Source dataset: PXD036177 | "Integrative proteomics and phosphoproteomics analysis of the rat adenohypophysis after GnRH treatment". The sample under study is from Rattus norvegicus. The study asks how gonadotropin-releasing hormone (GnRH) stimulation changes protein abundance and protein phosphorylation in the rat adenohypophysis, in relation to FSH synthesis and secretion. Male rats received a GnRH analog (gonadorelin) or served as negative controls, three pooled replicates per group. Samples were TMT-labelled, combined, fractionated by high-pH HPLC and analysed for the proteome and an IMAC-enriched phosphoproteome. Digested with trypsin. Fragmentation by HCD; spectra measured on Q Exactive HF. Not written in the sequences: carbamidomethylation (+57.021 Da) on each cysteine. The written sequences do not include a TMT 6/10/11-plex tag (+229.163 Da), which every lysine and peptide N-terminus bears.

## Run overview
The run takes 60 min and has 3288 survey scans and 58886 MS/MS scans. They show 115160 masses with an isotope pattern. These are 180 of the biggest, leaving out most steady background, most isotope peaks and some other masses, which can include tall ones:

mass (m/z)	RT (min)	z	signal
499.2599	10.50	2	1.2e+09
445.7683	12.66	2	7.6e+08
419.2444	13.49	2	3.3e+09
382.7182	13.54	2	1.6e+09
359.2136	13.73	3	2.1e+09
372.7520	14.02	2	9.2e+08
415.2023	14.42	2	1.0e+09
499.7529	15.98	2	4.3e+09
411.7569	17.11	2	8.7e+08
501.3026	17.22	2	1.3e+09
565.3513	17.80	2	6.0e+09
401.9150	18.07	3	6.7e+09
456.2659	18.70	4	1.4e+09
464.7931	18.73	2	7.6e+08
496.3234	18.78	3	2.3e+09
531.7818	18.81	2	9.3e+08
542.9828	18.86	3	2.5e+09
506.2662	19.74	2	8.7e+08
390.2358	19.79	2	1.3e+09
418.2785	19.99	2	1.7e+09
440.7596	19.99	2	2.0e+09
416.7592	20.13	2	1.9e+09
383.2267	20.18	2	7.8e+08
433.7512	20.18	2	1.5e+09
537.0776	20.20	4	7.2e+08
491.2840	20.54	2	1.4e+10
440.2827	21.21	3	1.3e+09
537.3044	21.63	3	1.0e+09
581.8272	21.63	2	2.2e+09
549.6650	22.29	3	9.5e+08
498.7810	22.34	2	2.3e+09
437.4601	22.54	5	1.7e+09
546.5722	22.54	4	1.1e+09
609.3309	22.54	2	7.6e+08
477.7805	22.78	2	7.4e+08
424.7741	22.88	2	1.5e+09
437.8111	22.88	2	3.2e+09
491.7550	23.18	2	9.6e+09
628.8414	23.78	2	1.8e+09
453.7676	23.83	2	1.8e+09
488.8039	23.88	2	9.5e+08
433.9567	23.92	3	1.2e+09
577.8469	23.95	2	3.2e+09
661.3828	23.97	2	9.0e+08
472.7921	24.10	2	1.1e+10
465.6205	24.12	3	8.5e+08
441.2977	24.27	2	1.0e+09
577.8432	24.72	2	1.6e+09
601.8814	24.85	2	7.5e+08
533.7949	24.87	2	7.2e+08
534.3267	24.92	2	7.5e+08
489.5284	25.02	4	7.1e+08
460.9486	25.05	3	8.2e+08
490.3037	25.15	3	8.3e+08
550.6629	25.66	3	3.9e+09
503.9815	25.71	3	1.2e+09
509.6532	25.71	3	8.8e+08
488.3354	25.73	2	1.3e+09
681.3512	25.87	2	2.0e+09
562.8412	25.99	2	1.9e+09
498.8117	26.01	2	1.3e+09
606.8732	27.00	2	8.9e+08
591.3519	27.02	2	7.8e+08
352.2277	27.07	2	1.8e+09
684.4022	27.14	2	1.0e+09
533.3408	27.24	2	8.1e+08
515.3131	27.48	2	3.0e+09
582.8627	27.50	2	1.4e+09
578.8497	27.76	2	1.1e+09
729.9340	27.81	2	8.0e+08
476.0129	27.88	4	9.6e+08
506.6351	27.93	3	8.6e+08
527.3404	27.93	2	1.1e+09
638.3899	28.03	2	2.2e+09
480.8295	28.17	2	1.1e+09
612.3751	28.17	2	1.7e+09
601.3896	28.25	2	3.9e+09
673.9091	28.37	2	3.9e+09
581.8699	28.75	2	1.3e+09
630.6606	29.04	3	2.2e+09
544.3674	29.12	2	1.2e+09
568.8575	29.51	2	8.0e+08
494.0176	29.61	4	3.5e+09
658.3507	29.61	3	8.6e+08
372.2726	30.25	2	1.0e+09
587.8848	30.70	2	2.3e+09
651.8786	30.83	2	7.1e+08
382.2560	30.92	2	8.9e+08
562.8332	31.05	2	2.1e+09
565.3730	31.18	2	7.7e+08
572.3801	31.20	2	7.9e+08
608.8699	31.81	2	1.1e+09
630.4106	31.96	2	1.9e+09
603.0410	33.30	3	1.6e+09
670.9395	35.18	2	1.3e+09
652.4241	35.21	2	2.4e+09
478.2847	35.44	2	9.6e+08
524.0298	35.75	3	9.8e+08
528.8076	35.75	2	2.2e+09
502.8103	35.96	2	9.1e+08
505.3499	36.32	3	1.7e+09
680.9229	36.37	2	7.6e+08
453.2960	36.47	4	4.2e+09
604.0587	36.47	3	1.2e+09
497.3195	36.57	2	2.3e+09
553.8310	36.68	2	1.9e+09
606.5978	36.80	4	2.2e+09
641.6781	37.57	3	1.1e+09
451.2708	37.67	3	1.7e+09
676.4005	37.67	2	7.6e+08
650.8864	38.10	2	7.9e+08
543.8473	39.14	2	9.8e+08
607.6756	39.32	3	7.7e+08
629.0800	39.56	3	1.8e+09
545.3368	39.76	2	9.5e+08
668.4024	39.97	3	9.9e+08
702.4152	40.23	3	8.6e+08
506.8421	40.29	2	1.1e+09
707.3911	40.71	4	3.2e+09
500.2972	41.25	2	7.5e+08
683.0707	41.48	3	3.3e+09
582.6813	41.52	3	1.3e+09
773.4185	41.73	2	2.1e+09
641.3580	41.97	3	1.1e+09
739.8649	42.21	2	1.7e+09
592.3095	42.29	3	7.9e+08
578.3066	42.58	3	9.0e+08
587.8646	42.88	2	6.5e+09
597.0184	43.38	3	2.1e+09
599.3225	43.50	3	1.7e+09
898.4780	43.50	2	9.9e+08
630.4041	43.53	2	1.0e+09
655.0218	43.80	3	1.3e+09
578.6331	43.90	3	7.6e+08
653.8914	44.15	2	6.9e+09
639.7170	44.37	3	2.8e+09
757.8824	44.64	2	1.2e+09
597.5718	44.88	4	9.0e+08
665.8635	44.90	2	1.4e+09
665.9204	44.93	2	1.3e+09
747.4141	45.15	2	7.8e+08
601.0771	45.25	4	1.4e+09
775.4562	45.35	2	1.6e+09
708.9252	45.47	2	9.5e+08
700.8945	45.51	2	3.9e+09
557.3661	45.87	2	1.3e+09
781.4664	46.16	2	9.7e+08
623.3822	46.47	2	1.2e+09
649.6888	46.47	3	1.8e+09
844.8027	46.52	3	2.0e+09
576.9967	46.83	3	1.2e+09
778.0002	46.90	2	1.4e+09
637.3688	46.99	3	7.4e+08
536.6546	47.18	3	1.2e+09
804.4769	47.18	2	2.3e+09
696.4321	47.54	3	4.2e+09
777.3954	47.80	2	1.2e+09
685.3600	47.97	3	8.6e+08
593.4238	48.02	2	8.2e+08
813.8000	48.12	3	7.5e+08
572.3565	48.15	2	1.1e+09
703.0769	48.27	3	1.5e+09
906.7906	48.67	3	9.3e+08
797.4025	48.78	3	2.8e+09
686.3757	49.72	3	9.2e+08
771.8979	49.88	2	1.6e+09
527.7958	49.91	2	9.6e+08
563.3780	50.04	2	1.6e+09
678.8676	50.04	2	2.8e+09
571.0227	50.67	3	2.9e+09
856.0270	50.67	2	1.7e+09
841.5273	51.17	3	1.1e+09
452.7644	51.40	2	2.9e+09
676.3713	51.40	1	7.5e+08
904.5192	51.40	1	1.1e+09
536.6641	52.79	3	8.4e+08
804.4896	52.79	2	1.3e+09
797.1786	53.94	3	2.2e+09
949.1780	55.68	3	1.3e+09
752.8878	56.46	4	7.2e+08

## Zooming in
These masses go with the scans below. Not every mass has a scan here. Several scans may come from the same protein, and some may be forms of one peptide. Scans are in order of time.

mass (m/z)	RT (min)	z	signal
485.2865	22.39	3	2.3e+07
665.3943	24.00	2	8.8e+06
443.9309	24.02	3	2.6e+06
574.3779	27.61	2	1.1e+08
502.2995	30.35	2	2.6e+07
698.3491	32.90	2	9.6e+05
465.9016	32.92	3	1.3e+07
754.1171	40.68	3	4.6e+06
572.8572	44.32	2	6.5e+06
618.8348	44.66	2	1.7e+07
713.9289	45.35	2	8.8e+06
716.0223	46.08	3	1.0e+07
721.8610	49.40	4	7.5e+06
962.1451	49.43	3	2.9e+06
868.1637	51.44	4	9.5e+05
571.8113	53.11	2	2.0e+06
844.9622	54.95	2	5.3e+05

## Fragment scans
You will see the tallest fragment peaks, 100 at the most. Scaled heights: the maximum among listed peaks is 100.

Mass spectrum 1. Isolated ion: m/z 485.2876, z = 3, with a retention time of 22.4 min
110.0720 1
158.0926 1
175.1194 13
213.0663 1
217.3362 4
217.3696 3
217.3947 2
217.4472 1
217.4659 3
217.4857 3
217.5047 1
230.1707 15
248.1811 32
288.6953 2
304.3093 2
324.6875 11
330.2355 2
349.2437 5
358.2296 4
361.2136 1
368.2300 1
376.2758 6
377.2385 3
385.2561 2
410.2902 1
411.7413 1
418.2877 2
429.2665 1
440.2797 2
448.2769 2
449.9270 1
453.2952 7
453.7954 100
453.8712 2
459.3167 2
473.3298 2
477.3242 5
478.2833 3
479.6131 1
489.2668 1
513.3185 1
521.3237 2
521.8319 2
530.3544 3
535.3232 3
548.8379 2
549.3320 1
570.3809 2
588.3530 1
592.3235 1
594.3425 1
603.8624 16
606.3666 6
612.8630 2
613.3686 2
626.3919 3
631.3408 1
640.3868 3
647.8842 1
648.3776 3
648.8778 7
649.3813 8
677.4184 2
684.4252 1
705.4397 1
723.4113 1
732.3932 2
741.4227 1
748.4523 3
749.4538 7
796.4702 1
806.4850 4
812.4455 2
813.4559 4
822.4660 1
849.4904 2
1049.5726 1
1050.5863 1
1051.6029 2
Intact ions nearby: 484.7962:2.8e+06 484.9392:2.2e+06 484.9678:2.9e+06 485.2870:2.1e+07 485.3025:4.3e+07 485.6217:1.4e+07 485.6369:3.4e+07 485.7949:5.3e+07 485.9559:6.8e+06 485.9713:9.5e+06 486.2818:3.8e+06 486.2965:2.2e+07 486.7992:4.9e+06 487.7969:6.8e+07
ID: RFDTVETK [0.90]
From: Endoplasmic reticulum oxidoreductase 1 beta (Ero1b, A0A8I6A3H1)
Peak identities: 230.1707 cleaved tag; 324.6875 b3 2+; 376.2758 y1; 459.3167 y2-H2O; 477.3242 y2; 479.6131 parent-NH3 3+; 489.2668 b6 2+; 588.3530 y3-H2O; 606.3666 y3; 631.3408 b3-NH3; 705.4397 y4; 732.3932 b4-NH3; 806.4850 y5

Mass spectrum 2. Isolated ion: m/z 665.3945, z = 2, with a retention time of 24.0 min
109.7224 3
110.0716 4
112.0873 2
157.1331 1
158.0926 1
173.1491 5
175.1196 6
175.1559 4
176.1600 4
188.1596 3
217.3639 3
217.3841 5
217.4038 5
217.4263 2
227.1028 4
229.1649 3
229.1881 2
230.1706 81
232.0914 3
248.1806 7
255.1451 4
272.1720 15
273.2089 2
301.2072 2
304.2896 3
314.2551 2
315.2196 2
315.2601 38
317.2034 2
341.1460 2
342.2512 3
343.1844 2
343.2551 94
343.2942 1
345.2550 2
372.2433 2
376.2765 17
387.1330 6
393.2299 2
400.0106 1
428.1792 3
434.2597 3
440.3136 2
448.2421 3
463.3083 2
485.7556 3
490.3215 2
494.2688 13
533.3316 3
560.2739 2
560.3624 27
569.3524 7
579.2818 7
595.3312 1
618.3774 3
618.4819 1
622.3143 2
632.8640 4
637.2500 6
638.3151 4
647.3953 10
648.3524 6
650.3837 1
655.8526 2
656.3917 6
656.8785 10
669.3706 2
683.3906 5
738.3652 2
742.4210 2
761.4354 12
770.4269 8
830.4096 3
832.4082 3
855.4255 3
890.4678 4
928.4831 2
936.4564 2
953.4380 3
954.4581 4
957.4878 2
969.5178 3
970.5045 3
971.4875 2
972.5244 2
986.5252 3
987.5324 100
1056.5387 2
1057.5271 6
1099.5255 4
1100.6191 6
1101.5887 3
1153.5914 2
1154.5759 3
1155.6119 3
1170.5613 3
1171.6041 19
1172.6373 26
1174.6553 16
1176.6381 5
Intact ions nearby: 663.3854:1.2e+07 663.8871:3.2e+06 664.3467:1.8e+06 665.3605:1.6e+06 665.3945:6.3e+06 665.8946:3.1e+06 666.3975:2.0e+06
ID: LPENSPSK [0.99]
From: Endoplasmic reticulum oxidoreductase 1 beta (Ero1b, A0A8I6A3H1)
Peak identities: 227.1028 internal-PE; 230.1706 cleaved tag; 315.2601 a1; 341.1460 internal-PEN; 343.2551 b1; 376.2765 y1; 428.1792 internal-PENS; 440.3136 b2; 463.3083 y2; 485.7556 y7-NH3 2+; 494.2688 y7 2+; 560.3624 y3; 569.3524 b3; 647.3953 y4; 656.3917 parent-H2O 2+; 656.8785 parent-NH3 2+; 683.3906 b4; 761.4354 y5; 770.4269 b5; 890.4678 y6; 969.5178 y7-H2O; 970.5045 y7-NH3; 987.5324 y7

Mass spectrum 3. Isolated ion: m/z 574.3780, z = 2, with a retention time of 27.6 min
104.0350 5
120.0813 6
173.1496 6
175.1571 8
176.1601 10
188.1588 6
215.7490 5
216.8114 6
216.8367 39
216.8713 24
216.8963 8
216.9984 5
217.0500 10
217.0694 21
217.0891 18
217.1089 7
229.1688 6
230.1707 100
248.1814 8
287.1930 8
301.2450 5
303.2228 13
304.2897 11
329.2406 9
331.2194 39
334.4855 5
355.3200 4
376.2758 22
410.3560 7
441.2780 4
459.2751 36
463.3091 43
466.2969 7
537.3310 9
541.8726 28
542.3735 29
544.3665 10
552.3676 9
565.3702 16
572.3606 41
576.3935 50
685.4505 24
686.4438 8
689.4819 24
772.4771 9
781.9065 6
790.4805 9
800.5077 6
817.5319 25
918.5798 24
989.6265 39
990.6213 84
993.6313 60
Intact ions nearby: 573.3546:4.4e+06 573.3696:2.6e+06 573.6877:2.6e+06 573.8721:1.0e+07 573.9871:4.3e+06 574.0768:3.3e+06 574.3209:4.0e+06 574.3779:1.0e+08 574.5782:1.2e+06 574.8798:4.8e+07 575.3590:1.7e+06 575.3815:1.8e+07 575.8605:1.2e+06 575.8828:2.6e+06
ID: not identified

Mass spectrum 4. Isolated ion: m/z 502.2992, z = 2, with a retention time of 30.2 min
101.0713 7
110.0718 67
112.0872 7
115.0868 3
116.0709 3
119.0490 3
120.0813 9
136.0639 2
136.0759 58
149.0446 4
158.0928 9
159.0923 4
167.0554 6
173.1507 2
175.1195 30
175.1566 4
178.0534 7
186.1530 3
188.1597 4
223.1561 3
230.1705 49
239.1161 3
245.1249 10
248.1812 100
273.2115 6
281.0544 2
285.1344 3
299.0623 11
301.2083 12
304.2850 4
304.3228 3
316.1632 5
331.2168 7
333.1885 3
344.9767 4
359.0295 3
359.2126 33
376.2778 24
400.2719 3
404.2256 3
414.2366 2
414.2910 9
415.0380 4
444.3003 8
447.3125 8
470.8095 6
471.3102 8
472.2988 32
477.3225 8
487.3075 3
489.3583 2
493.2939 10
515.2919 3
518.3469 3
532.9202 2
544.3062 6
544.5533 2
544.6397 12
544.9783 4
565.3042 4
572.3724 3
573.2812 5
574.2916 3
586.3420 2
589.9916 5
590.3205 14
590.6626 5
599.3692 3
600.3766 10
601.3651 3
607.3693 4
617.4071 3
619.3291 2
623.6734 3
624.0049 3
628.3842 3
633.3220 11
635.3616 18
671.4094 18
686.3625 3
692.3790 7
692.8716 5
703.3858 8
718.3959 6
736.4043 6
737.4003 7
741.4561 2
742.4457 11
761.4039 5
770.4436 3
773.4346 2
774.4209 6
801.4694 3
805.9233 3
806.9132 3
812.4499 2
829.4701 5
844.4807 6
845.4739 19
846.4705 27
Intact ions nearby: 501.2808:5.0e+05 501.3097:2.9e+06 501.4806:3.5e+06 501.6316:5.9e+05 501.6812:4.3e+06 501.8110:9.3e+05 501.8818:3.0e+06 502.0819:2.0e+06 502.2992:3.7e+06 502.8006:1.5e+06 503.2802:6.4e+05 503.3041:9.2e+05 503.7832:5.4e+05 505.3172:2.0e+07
ID: ALWAASR [0.98]
From: Importin 9 (Ipo9, D4A857)
Peak identities: 112.0872 imm. R-NH3; 158.0928 y1-NH3; 159.0923 imm. W; 175.1195 y1; 230.1705 cleaved tag; 245.1249 y2-NH3; 273.2115 a1; 301.2083 b1; 316.1632 y3-NH3; 333.1885 y3; 404.2256 y4; 414.2910 b2; 493.2939 parent-H2O 2+; 572.3724 a3; 573.2812 y5-NH3; 600.3766 b3; 671.4094 b4; 686.3625 y6-NH3; 703.3858 y6; 742.4457 b5; 829.4701 b6

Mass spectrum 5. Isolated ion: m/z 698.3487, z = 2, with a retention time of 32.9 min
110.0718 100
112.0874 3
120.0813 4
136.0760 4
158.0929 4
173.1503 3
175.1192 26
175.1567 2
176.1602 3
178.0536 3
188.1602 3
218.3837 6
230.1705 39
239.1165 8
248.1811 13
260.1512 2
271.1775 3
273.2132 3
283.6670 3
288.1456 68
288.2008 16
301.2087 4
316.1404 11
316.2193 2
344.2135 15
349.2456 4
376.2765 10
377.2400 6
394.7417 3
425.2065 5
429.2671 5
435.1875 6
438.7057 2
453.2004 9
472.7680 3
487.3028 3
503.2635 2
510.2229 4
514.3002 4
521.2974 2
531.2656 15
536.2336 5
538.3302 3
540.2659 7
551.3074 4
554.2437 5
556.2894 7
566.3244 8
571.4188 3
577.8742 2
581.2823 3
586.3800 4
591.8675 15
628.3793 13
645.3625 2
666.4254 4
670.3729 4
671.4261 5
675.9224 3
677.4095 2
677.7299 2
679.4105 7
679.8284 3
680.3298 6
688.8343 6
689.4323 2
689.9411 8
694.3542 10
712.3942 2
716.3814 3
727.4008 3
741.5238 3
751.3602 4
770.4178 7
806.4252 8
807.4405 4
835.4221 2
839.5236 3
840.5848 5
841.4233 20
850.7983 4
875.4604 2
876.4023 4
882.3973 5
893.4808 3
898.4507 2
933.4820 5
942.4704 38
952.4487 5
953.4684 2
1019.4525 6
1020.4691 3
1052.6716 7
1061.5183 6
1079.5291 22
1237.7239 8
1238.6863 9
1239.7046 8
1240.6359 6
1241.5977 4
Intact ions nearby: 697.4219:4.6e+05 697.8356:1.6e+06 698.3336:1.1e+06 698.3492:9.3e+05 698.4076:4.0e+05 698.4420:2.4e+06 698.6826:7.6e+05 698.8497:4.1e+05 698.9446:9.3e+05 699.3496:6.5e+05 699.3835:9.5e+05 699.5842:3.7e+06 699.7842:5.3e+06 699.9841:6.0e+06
ID: FHMACPTFR [0.99]
From: F-box only protein 3 (Fbxo3, D4ABP9)
Peak identities: 110.0718 imm. H; 112.0874 imm. R-NH3; 120.0813 imm. F; 158.0929 y1-NH3; 175.1192 y1; 230.1705 cleaved tag; 349.2456 a1; 377.2400 b1; 438.7057 b5 2+; 503.2635 y4-NH3; 510.2229 y8 2+; 514.3002 b2; 680.3298 y5; 716.3814 b4; 751.3602 y6; 876.4023 b5; 882.3973 y7; 1019.4525 y8

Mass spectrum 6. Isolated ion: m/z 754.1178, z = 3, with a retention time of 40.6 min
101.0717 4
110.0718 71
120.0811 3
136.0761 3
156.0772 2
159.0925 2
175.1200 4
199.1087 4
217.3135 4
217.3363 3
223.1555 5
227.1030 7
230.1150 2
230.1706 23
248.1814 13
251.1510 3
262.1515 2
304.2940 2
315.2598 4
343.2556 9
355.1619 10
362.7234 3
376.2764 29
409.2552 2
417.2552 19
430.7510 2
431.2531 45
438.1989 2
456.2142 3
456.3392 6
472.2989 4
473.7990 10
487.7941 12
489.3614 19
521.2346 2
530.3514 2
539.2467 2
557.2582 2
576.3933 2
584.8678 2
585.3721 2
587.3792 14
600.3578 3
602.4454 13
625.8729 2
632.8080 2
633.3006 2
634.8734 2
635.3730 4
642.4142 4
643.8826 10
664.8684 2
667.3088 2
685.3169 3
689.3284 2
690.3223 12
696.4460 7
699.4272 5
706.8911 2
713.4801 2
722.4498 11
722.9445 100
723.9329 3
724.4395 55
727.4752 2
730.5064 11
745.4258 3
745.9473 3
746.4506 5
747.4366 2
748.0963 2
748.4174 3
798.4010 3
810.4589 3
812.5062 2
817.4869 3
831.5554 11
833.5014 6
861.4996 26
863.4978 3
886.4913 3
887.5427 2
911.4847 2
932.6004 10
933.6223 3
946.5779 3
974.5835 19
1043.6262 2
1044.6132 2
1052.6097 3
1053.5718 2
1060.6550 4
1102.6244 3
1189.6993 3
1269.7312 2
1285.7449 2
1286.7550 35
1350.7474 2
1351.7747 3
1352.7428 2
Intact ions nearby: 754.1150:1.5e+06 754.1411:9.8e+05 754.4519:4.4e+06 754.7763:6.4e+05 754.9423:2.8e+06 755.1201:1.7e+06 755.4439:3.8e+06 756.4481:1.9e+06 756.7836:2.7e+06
ID: ILMHHIPEQTTQLLK [0.99]
From: Vacuolar protein sorting-associated protein 11 homolog (Vps11, D3ZTB4)
Peak identities: 101.0717 imm. Q; 110.0718 imm. H; 199.1087 internal-PE-CO; 223.1555 internal-HI-CO; 227.1030 internal-PE; 230.1150 internal-QT; 230.1706 cleaved tag; 251.1510 internal-HI; 315.2598 a1; 343.2556 b1; 355.1619 internal-PEQ; 362.7234 b4 2+; 376.2764 y1; 431.2531 b5 2+; 456.3392 b2; 487.7941 b6 2+; 489.3614 y2; 557.2582 internal-PEQTT; 587.3792 b3; 602.4454 y3; 634.8734 y9-H2O 2+; 635.3730 y9-NH3 2+; 643.8826 y9 2+; 664.8684 b9 2+; 685.3169 internal-PEQTTQ; 696.4460 a4; 713.4801 y4-NH3; 724.4395 b4; 730.5064 y4; 831.5554 y5; 833.5014 a5; 861.4996 b5; 886.4913 b13 2+; 932.6004 y6; 974.5835 b6; 1043.6262 y7-NH3; 1060.6550 y7; 1189.6993 y8; 1269.7312 y9-NH3; 1286.7550 y9
Probable co-eluting peptide: LEQVLSSM(ox)K (2+, m/z 754.94): 472.2989 b2; 600.3578 b3; 699.4272 b4; 810.4589 y5; 812.5062 b5

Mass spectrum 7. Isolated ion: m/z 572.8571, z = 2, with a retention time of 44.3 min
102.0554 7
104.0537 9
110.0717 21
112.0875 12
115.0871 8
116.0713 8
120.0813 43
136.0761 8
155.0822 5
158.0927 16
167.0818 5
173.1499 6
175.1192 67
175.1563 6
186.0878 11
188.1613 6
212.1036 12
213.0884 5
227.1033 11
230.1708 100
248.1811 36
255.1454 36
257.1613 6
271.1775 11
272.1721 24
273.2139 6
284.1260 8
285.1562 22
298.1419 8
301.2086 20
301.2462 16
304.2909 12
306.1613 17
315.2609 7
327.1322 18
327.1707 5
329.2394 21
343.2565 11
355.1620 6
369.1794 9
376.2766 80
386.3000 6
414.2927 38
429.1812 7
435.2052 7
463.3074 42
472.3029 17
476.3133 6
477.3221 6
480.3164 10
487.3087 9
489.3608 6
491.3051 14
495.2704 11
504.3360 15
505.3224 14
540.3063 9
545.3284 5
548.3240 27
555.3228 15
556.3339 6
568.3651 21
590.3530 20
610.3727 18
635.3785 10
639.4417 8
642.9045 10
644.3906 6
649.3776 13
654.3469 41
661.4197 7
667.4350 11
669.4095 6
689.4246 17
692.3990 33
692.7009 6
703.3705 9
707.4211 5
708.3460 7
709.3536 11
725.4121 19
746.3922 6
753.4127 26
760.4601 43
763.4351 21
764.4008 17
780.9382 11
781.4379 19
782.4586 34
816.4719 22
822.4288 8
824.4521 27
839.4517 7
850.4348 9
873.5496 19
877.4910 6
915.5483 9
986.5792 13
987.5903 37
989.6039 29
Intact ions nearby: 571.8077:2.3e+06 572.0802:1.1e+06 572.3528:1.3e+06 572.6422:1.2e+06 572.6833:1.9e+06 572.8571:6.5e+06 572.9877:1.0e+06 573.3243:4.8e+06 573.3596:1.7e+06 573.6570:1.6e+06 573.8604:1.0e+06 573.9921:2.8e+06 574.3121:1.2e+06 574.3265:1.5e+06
ID: VFNVAIPR [0.99]
From: F-box only protein 3 (Fbxo3, D4ABP9)
Peak identities: 112.0875 imm. R-NH3; 120.0813 imm. F; 158.0927 y1-NH3; 175.1192 y1; 230.1708 cleaved tag; 255.1454 y2-NH3; 272.1721 y2; 285.1562 internal-NVA; 301.2462 a1; 329.2394 b1; 476.3133 b2; 590.3530 b3; 669.4095 y6; 689.4246 b4; 760.4601 b5; 816.4719 y7; 873.5496 b6

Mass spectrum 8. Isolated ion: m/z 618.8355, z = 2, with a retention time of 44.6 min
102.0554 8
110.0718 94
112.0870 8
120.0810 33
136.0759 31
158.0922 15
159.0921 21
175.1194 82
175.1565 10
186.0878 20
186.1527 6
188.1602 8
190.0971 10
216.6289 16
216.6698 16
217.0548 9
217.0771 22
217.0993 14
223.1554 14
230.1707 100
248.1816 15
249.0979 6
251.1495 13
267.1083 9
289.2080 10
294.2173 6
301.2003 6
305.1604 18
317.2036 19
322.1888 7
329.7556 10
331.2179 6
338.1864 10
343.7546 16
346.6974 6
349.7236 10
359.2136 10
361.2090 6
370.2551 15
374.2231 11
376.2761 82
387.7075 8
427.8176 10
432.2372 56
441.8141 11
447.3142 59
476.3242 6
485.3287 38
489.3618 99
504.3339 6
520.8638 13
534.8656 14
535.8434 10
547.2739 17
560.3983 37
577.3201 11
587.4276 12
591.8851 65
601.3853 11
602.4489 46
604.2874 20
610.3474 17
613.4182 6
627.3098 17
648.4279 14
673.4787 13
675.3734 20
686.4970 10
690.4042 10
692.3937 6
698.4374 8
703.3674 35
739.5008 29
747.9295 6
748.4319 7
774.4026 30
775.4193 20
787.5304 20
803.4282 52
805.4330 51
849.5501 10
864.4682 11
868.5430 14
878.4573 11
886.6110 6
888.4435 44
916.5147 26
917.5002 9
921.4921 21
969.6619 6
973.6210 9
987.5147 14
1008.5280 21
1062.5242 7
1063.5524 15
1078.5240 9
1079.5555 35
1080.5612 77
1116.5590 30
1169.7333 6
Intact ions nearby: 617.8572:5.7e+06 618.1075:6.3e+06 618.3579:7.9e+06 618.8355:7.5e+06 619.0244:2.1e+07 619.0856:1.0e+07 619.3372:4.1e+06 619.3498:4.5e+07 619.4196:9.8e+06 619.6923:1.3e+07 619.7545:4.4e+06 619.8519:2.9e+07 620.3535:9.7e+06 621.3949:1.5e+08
ID: EAFIDWAR [0.90]
From: Endoplasmic reticulum oxidoreductase 1 beta (Ero1b, A0A8I6A3H1)
Peak identities: 102.0554 imm. E; 112.0870 imm. R-NH3; 120.0810 imm. F; 158.0922 y1-NH3; 159.0921 imm. W; 175.1194 y1; 230.1707 cleaved tag; 331.2179 a1; 359.2136 b1; 432.2372 y3; 577.3201 b3; 690.4042 b4; 805.4330 b5; 878.4573 y7
Probable co-eluting peptide: KVPVSVNLLAK (3+, m/z 619.09): 376.2761 y1; 447.3142 y2; 560.3983 y3; 673.4787 y4; 686.4970 b2; 787.5304 y5; 973.6210 y7

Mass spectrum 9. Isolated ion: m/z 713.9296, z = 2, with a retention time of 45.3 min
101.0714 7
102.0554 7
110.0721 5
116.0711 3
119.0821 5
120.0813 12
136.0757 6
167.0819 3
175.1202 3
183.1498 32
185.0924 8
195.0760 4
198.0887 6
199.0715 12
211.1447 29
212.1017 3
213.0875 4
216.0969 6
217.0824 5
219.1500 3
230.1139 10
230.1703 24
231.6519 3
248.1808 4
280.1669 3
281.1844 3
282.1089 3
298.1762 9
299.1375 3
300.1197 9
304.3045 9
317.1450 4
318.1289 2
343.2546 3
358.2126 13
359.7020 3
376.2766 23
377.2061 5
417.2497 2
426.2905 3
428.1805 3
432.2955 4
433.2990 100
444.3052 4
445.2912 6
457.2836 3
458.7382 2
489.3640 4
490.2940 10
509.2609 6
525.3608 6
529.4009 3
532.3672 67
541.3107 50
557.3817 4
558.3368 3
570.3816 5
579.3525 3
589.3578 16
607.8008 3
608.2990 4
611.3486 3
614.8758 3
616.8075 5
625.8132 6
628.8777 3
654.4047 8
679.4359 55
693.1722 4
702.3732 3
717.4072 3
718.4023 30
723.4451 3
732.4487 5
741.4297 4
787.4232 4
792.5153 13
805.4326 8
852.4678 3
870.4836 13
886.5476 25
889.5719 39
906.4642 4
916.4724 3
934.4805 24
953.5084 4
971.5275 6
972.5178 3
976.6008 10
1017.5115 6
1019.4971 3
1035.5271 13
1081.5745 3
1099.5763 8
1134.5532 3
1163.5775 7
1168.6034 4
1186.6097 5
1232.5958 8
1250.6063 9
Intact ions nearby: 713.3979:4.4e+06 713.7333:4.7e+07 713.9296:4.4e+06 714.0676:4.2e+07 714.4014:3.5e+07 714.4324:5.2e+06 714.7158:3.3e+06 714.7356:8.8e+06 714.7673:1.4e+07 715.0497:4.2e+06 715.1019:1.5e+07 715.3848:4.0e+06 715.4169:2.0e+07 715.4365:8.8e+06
ID: unidentified

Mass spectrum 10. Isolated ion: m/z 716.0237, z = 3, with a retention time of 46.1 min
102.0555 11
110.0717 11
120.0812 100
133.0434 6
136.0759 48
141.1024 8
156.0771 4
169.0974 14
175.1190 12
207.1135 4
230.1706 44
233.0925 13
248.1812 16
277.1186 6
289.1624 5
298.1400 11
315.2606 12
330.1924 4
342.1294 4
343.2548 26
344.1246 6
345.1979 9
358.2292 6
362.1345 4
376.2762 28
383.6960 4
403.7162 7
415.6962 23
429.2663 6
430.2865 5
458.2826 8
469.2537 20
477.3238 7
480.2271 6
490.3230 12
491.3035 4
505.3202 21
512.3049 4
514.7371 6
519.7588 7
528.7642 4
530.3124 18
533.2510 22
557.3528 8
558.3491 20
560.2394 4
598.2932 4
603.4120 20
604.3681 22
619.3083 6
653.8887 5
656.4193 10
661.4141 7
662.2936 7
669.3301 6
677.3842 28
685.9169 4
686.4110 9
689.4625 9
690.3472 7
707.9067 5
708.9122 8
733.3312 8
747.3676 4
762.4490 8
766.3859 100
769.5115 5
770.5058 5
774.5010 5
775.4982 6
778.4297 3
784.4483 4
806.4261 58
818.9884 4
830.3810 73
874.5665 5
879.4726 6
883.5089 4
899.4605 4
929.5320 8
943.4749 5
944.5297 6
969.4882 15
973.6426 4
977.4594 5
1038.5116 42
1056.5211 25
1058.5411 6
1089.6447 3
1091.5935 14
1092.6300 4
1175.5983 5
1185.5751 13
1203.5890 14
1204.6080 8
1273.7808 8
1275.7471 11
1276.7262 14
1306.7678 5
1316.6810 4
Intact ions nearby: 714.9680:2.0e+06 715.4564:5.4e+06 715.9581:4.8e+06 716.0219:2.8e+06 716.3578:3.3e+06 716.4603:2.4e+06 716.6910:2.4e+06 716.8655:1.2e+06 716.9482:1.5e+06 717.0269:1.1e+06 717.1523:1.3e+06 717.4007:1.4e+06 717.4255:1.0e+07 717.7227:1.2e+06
ID: QATFEYSFIPAEPM(ox)GGR [0.95]; or QATFEYSFIPAEP(ox)MGGR [0.05]
The fragments leave the site open.
From: Translocon-associated protein subunit alpha (Ssr1, A0A0G2K075)
Peak identities, assuming the first: 102.0555 imm. E; 120.0812 imm. F; 136.0759 imm. Y; 141.1024 internal-PA-CO; 169.0974 internal-PA; 175.1190 y1; 230.1706 cleaved tag; 277.1186 internal-FE; 289.1624 y3; 298.1400 internal-PAE; 358.2292 b1; 383.6960 y8-CH4SO 2+; 415.6962 y8 2+; 429.2663 b2; 469.2537 y5-CH4SO; 512.3049 b3-H2O; 530.3124 b3; 533.2510 y5; 598.2932 y6-CH4SO; 662.2936 y6; 669.3301 y7-CH4SO; 677.3842 b4; 733.3312 y7; 766.3859 y8-CH4SO; 778.4297 a5; 806.4261 b5; 830.3810 y8; 879.4726 y9-CH4SO; 943.4749 y9; 969.4882 b6; 1038.5116 b7-H2O; 1056.5211 b7; 1175.5983 a8; 1185.5751 b8-H2O; 1203.5890 b8; 1316.6810 b9

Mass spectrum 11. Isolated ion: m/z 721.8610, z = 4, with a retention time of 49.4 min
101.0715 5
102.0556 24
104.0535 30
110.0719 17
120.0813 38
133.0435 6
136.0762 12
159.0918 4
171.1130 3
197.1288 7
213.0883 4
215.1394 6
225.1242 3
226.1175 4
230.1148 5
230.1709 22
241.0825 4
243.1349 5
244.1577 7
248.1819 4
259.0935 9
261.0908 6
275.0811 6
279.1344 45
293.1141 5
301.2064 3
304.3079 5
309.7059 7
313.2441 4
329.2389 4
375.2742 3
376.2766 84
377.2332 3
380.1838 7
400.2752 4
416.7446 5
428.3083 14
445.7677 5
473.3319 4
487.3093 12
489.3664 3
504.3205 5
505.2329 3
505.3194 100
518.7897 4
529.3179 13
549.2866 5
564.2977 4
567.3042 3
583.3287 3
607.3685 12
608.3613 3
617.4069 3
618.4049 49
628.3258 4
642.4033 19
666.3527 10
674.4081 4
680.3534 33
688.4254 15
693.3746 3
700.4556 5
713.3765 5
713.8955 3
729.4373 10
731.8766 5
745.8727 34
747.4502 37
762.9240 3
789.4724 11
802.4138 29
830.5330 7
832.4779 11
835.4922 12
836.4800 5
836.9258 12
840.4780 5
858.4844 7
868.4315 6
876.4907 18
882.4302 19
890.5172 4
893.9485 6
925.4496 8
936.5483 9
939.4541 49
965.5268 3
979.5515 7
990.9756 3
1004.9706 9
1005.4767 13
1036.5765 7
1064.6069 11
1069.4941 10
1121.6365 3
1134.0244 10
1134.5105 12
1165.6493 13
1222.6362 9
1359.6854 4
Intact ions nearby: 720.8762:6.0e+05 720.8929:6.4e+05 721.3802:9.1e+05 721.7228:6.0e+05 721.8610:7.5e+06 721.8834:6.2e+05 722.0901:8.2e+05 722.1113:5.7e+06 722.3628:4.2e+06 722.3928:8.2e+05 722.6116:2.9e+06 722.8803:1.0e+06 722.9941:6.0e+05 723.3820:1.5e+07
ID: AVEIFTTCAHMICNMEELEK [0.99]
From: Importin 9 (Ipo9, D4A857)
Peak identities: 102.0556 imm. E; 104.0535 imm. M; 110.0719 imm. H; 120.0813 imm. F; 133.0435 imm. C(cam); 215.1394 internal-EI-CO; 225.1242 internal-EI-H2O; 230.1709 cleaved tag; 241.0825 internal-EE-H2O; 243.1349 internal-EI; 244.1577 y2-H2O 2+; 259.0935 internal-EE; 261.0908 internal-ME; 275.0811 internal-CN; 301.2064 b1; 309.7059 y3 2+; 376.2766 y1; 400.2752 b2; 487.3093 y2-H2O; 505.3194 y2; 529.3179 b3; 618.4049 y3; 642.4033 b4; 680.3534 b10 2+; 729.4373 y4-H2O; 745.8727 b11 2+; 747.4502 y4; 789.4724 b5; 802.4138 b12 2+; 858.4844 y5-H2O; 876.4907 y5; 882.4302 b13 2+; 890.5172 b6; 939.4541 b14 2+; 1004.9706 b15 2+; 1005.4767 b15 2+ iso1; 1069.4941 b16 2+; 1134.0244 b17 2+; 1222.6362 b9; 1359.6854 b10

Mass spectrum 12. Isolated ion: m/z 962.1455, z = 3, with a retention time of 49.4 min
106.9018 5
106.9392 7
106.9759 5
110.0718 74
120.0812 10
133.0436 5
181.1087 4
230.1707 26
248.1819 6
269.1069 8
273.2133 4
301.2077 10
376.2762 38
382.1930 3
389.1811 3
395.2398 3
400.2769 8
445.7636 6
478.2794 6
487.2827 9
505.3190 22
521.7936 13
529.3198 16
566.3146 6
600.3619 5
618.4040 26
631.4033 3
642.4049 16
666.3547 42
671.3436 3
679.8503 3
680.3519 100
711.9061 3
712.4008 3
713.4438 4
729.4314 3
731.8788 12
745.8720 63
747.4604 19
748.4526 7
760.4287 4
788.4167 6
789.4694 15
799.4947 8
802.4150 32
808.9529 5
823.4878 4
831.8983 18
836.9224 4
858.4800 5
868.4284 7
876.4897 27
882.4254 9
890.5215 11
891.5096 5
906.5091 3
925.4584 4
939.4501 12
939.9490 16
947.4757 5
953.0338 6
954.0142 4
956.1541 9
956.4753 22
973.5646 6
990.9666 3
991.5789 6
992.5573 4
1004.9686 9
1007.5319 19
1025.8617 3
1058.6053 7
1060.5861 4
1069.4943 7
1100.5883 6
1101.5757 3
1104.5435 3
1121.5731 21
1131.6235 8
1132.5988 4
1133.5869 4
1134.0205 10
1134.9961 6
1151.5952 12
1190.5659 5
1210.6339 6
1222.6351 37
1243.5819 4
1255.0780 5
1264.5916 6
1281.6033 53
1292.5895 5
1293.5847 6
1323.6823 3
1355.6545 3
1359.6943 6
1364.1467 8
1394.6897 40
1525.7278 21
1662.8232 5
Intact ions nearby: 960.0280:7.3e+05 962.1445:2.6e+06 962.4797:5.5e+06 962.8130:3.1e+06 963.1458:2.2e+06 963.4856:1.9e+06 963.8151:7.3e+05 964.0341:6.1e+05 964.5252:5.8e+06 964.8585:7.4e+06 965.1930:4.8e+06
The same neutral mass as scan 11, in a different charge state and at about the same time. Shared peaks include that scan's b14 2+, b15 2+, b16 2+, b17 2+, y1, y2, y3 and y5.
ID: AVEIFTTCAHMICNMEELEK [0.99]
From: Importin 9 (Ipo9, D4A857)
Peak identities: 110.0718 imm. H; 120.0812 imm. F; 133.0436 imm. C(cam); 230.1707 cleaved tag; 269.1069 internal-HM; 273.2133 a1; 301.2077 b1; 376.2762 y1; 382.1930 internal-HMI; 400.2769 b2; 505.3190 y2; 529.3198 b3; 618.4040 y3; 642.4049 b4; 671.3436 b10-H2O 2+; 680.3519 b10 2+; 729.4314 y4-H2O; 745.8720 b11 2+; 789.4694 b5; 802.4150 b12 2+; 831.8983 y11 2+; 858.4800 y5-H2O; 876.4897 y5; 882.4254 b13 2+; 890.5215 b6; 939.4501 b14 2+; 939.9490 b14 2+ iso1; 956.4753 parent-NH3 3+; 973.5646 b7-H2O; 1004.9686 b15 2+; 1007.5319 y6; 1069.4943 b16 2+; 1104.5435 y7-NH3; 1121.5731 y7; 1133.5869 b8-H2O; 1134.0205 b17 2+; 1151.5952 b8; 1190.5659 b18 2+; 1222.6351 b9; 1255.0780 b19 2+; 1281.6033 y8; 1359.6943 b10; 1394.6897 y9; 1525.7278 y10

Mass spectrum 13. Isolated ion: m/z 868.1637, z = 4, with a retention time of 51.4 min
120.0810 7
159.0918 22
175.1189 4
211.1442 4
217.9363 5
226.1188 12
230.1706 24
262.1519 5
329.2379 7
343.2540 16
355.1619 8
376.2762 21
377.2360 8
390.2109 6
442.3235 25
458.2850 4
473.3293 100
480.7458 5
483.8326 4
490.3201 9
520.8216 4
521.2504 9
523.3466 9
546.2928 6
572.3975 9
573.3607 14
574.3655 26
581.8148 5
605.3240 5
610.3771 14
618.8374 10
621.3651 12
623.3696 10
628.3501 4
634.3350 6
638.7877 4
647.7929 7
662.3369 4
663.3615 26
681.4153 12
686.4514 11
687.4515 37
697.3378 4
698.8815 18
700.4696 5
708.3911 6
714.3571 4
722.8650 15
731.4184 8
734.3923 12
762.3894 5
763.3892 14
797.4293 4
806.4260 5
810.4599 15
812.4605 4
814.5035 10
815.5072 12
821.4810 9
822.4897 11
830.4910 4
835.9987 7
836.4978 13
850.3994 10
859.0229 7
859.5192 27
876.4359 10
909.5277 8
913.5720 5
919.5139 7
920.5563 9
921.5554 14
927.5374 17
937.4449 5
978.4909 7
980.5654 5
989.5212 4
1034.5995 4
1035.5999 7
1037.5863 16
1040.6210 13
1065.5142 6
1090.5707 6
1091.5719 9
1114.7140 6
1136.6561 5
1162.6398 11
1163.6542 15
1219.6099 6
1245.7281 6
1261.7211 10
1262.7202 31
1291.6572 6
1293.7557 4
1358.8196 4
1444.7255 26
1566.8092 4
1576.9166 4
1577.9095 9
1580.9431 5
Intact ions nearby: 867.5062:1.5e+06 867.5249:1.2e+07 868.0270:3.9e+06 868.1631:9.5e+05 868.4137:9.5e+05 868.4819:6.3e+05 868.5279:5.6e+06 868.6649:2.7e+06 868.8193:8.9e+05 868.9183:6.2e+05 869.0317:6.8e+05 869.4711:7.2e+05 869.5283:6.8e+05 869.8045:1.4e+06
ID: VEM(ox)GTSSQNDVDMSWIPQETLNQIMQSR [0.99]
From: Translocon-associated protein subunit alpha (Ssr1, A0A0G2K075)
Peak identities: 159.0918 imm. W; 175.1189 y1; 230.1706 cleaved tag; 262.1519 y2; 329.2379 b1; 390.2109 y3; 458.2850 b2; 521.2504 y4; 605.3240 b3; 634.3350 y5; 662.3369 b4; 714.3571 y12-NH3 2+; 722.8650 y12 2+; 762.3894 y6; 763.3892 b5; 876.4359 y7; 937.4449 b7; 989.5212 y8; 1065.5142 b8; 1090.5707 y9; 1219.6099 y10; 1444.7255 y12
Probable co-eluting peptide: LAPITSDPTEAAAVGAVEASFK (3+, m/z 868.49): 376.2762 y1; 523.3466 y2; 610.3771 y3; 681.4153 y4; 810.4599 y5; 909.5277 y6; 927.5374 b7; 980.5654 y7; 1037.5863 y8; 1136.6561 y9

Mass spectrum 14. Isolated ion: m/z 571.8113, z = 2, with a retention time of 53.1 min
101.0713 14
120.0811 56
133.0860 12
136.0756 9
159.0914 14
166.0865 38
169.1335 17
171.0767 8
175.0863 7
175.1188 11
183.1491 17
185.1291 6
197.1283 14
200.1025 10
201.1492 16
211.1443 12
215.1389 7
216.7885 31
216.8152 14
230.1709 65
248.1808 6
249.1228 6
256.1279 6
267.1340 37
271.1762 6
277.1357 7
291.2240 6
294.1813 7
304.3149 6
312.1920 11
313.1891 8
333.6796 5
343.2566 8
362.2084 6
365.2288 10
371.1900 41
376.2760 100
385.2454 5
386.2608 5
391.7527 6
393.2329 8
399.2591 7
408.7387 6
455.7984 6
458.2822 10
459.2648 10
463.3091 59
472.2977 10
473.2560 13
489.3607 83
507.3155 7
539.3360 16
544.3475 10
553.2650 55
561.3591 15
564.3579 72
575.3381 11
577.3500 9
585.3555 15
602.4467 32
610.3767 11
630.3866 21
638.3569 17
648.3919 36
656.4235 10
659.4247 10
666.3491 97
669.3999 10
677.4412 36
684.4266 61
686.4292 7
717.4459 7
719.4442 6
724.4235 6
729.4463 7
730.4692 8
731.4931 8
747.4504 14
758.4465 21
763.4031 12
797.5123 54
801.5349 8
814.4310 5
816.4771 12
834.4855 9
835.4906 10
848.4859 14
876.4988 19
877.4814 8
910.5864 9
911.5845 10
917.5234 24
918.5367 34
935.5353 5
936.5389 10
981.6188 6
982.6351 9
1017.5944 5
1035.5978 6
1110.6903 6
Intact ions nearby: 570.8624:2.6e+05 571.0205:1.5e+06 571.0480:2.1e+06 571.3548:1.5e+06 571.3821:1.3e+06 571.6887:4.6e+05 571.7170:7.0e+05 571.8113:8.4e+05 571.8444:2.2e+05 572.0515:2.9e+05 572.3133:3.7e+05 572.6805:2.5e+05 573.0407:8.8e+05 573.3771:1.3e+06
ID: YCLPLTF [0.98]
From: F-box only protein 3 (Fbxo3, D4ABP9)
Peak identities: 120.0811 imm. F; 136.0756 imm. Y; 166.0865 y1; 230.1709 cleaved tag; 249.1228 y2-H2O; 267.1340 y2; 294.1813 internal-PLT-H2O; 312.1920 internal-PLT; 362.2084 y3-H2O; 393.2329 b1; 459.2648 y4-H2O; 553.2650 b2; 638.3569 a3; 666.3491 b3; 763.4031 b4

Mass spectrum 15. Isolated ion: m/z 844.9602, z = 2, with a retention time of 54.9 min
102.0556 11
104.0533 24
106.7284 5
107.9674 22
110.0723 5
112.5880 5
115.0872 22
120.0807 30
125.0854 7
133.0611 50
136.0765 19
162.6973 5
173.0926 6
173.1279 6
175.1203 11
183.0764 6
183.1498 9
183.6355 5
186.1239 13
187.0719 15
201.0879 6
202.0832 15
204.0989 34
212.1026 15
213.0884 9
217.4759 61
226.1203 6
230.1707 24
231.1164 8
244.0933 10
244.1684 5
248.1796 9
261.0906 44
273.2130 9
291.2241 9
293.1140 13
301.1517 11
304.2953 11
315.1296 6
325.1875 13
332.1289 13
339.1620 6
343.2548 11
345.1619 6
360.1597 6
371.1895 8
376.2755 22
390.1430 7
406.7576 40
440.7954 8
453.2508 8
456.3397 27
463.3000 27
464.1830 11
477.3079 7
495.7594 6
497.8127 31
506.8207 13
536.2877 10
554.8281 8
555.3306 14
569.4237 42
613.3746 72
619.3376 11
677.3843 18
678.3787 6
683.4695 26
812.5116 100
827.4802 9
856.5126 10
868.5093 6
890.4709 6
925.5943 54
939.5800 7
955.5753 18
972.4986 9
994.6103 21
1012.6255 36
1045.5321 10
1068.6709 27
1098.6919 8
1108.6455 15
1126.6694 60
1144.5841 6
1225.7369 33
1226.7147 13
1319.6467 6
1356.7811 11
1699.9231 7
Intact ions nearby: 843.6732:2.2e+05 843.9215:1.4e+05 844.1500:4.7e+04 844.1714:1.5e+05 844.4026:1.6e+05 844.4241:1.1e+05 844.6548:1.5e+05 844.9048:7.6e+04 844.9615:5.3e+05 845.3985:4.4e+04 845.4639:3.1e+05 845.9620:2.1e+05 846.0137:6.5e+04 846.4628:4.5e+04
ID: LIINELSNVMEAN [0.99]
From: Importin 9 (Ipo9, D4A857)
Peak identities: 102.0556 imm. E; 104.0533 imm. M; 133.0611 y1; 187.0719 y2-NH3; 204.0989 y2; 230.1707 cleaved tag; 301.1517 internal-SNV; 315.1296 y3-H2O; 332.1289 internal-MEA; 343.2548 b1; 345.1619 internal-NVM; 360.1597 internal-VME; 456.3397 b2; 464.1830 y4; 569.4237 b3; 683.4695 b4; 812.5116 b5; 925.5943 b6; 994.6103 b7-H2O; 1012.6255 b7; 1126.6694 b8; 1225.7369 b9; 1356.7811 b10

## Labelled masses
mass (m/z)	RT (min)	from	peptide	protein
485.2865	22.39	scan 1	RFDTVETK	Ero1b
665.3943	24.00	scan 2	LPENSPSK	Ero1b
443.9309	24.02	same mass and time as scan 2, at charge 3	LPENSPSK	Ero1b
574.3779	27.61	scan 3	unlabelled	-
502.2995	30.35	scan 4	ALWAASR	Ipo9
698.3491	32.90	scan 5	FHMACPTFR	Fbxo3
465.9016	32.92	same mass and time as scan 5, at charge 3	FHMACPTFR	Fbxo3
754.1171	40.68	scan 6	ILMHHIPEQTTQLLK	Vps11
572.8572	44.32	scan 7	VFNVAIPR	Fbxo3
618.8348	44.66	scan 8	EAFIDWAR	Ero1b
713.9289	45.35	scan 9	unlabelled	-
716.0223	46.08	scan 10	QATFEYSFIPAEPM(ox)GGR (site uncertain)	Ssr1
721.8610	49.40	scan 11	AVEIFTTCAHMICNMEELEK	Ipo9
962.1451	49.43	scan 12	AVEIFTTCAHMICNMEELEK	Ipo9
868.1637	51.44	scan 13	VEM(ox)GTSSQNDVDMSWIPQETLNQIMQSR	Ssr1
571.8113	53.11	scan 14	YCLPLTF	Fbxo3
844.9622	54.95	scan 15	LIINELSNVMEAN	Ipo9

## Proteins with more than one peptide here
- Scans 1, 2 and 8: 3 peptides of Endoplasmic reticulum oxidoreductase 1 beta (Ero1b, A0A8I6A3H1). These scans cover residues 149-156, 286-293 and 423-430 of its 493 residues.
- Scans 4, 11, 12 and 15: 3 peptides of Importin 9 (Ipo9, D4A857). These scans cover residues 211-230, 498-504 and 920-932 of its 1041 residues.
- Scans 5, 7 and 14: 3 peptides of F-box only protein 3 (Fbxo3, D4ABP9). These scans cover residues 192-198 and 391-407 of its 480 residues.
- Scans 10 and 13: 2 peptides of Translocon-associated protein subunit alpha (Ssr1, A0A0G2K075). These scans cover residues 152-168 and 242-269 of its 347 residues.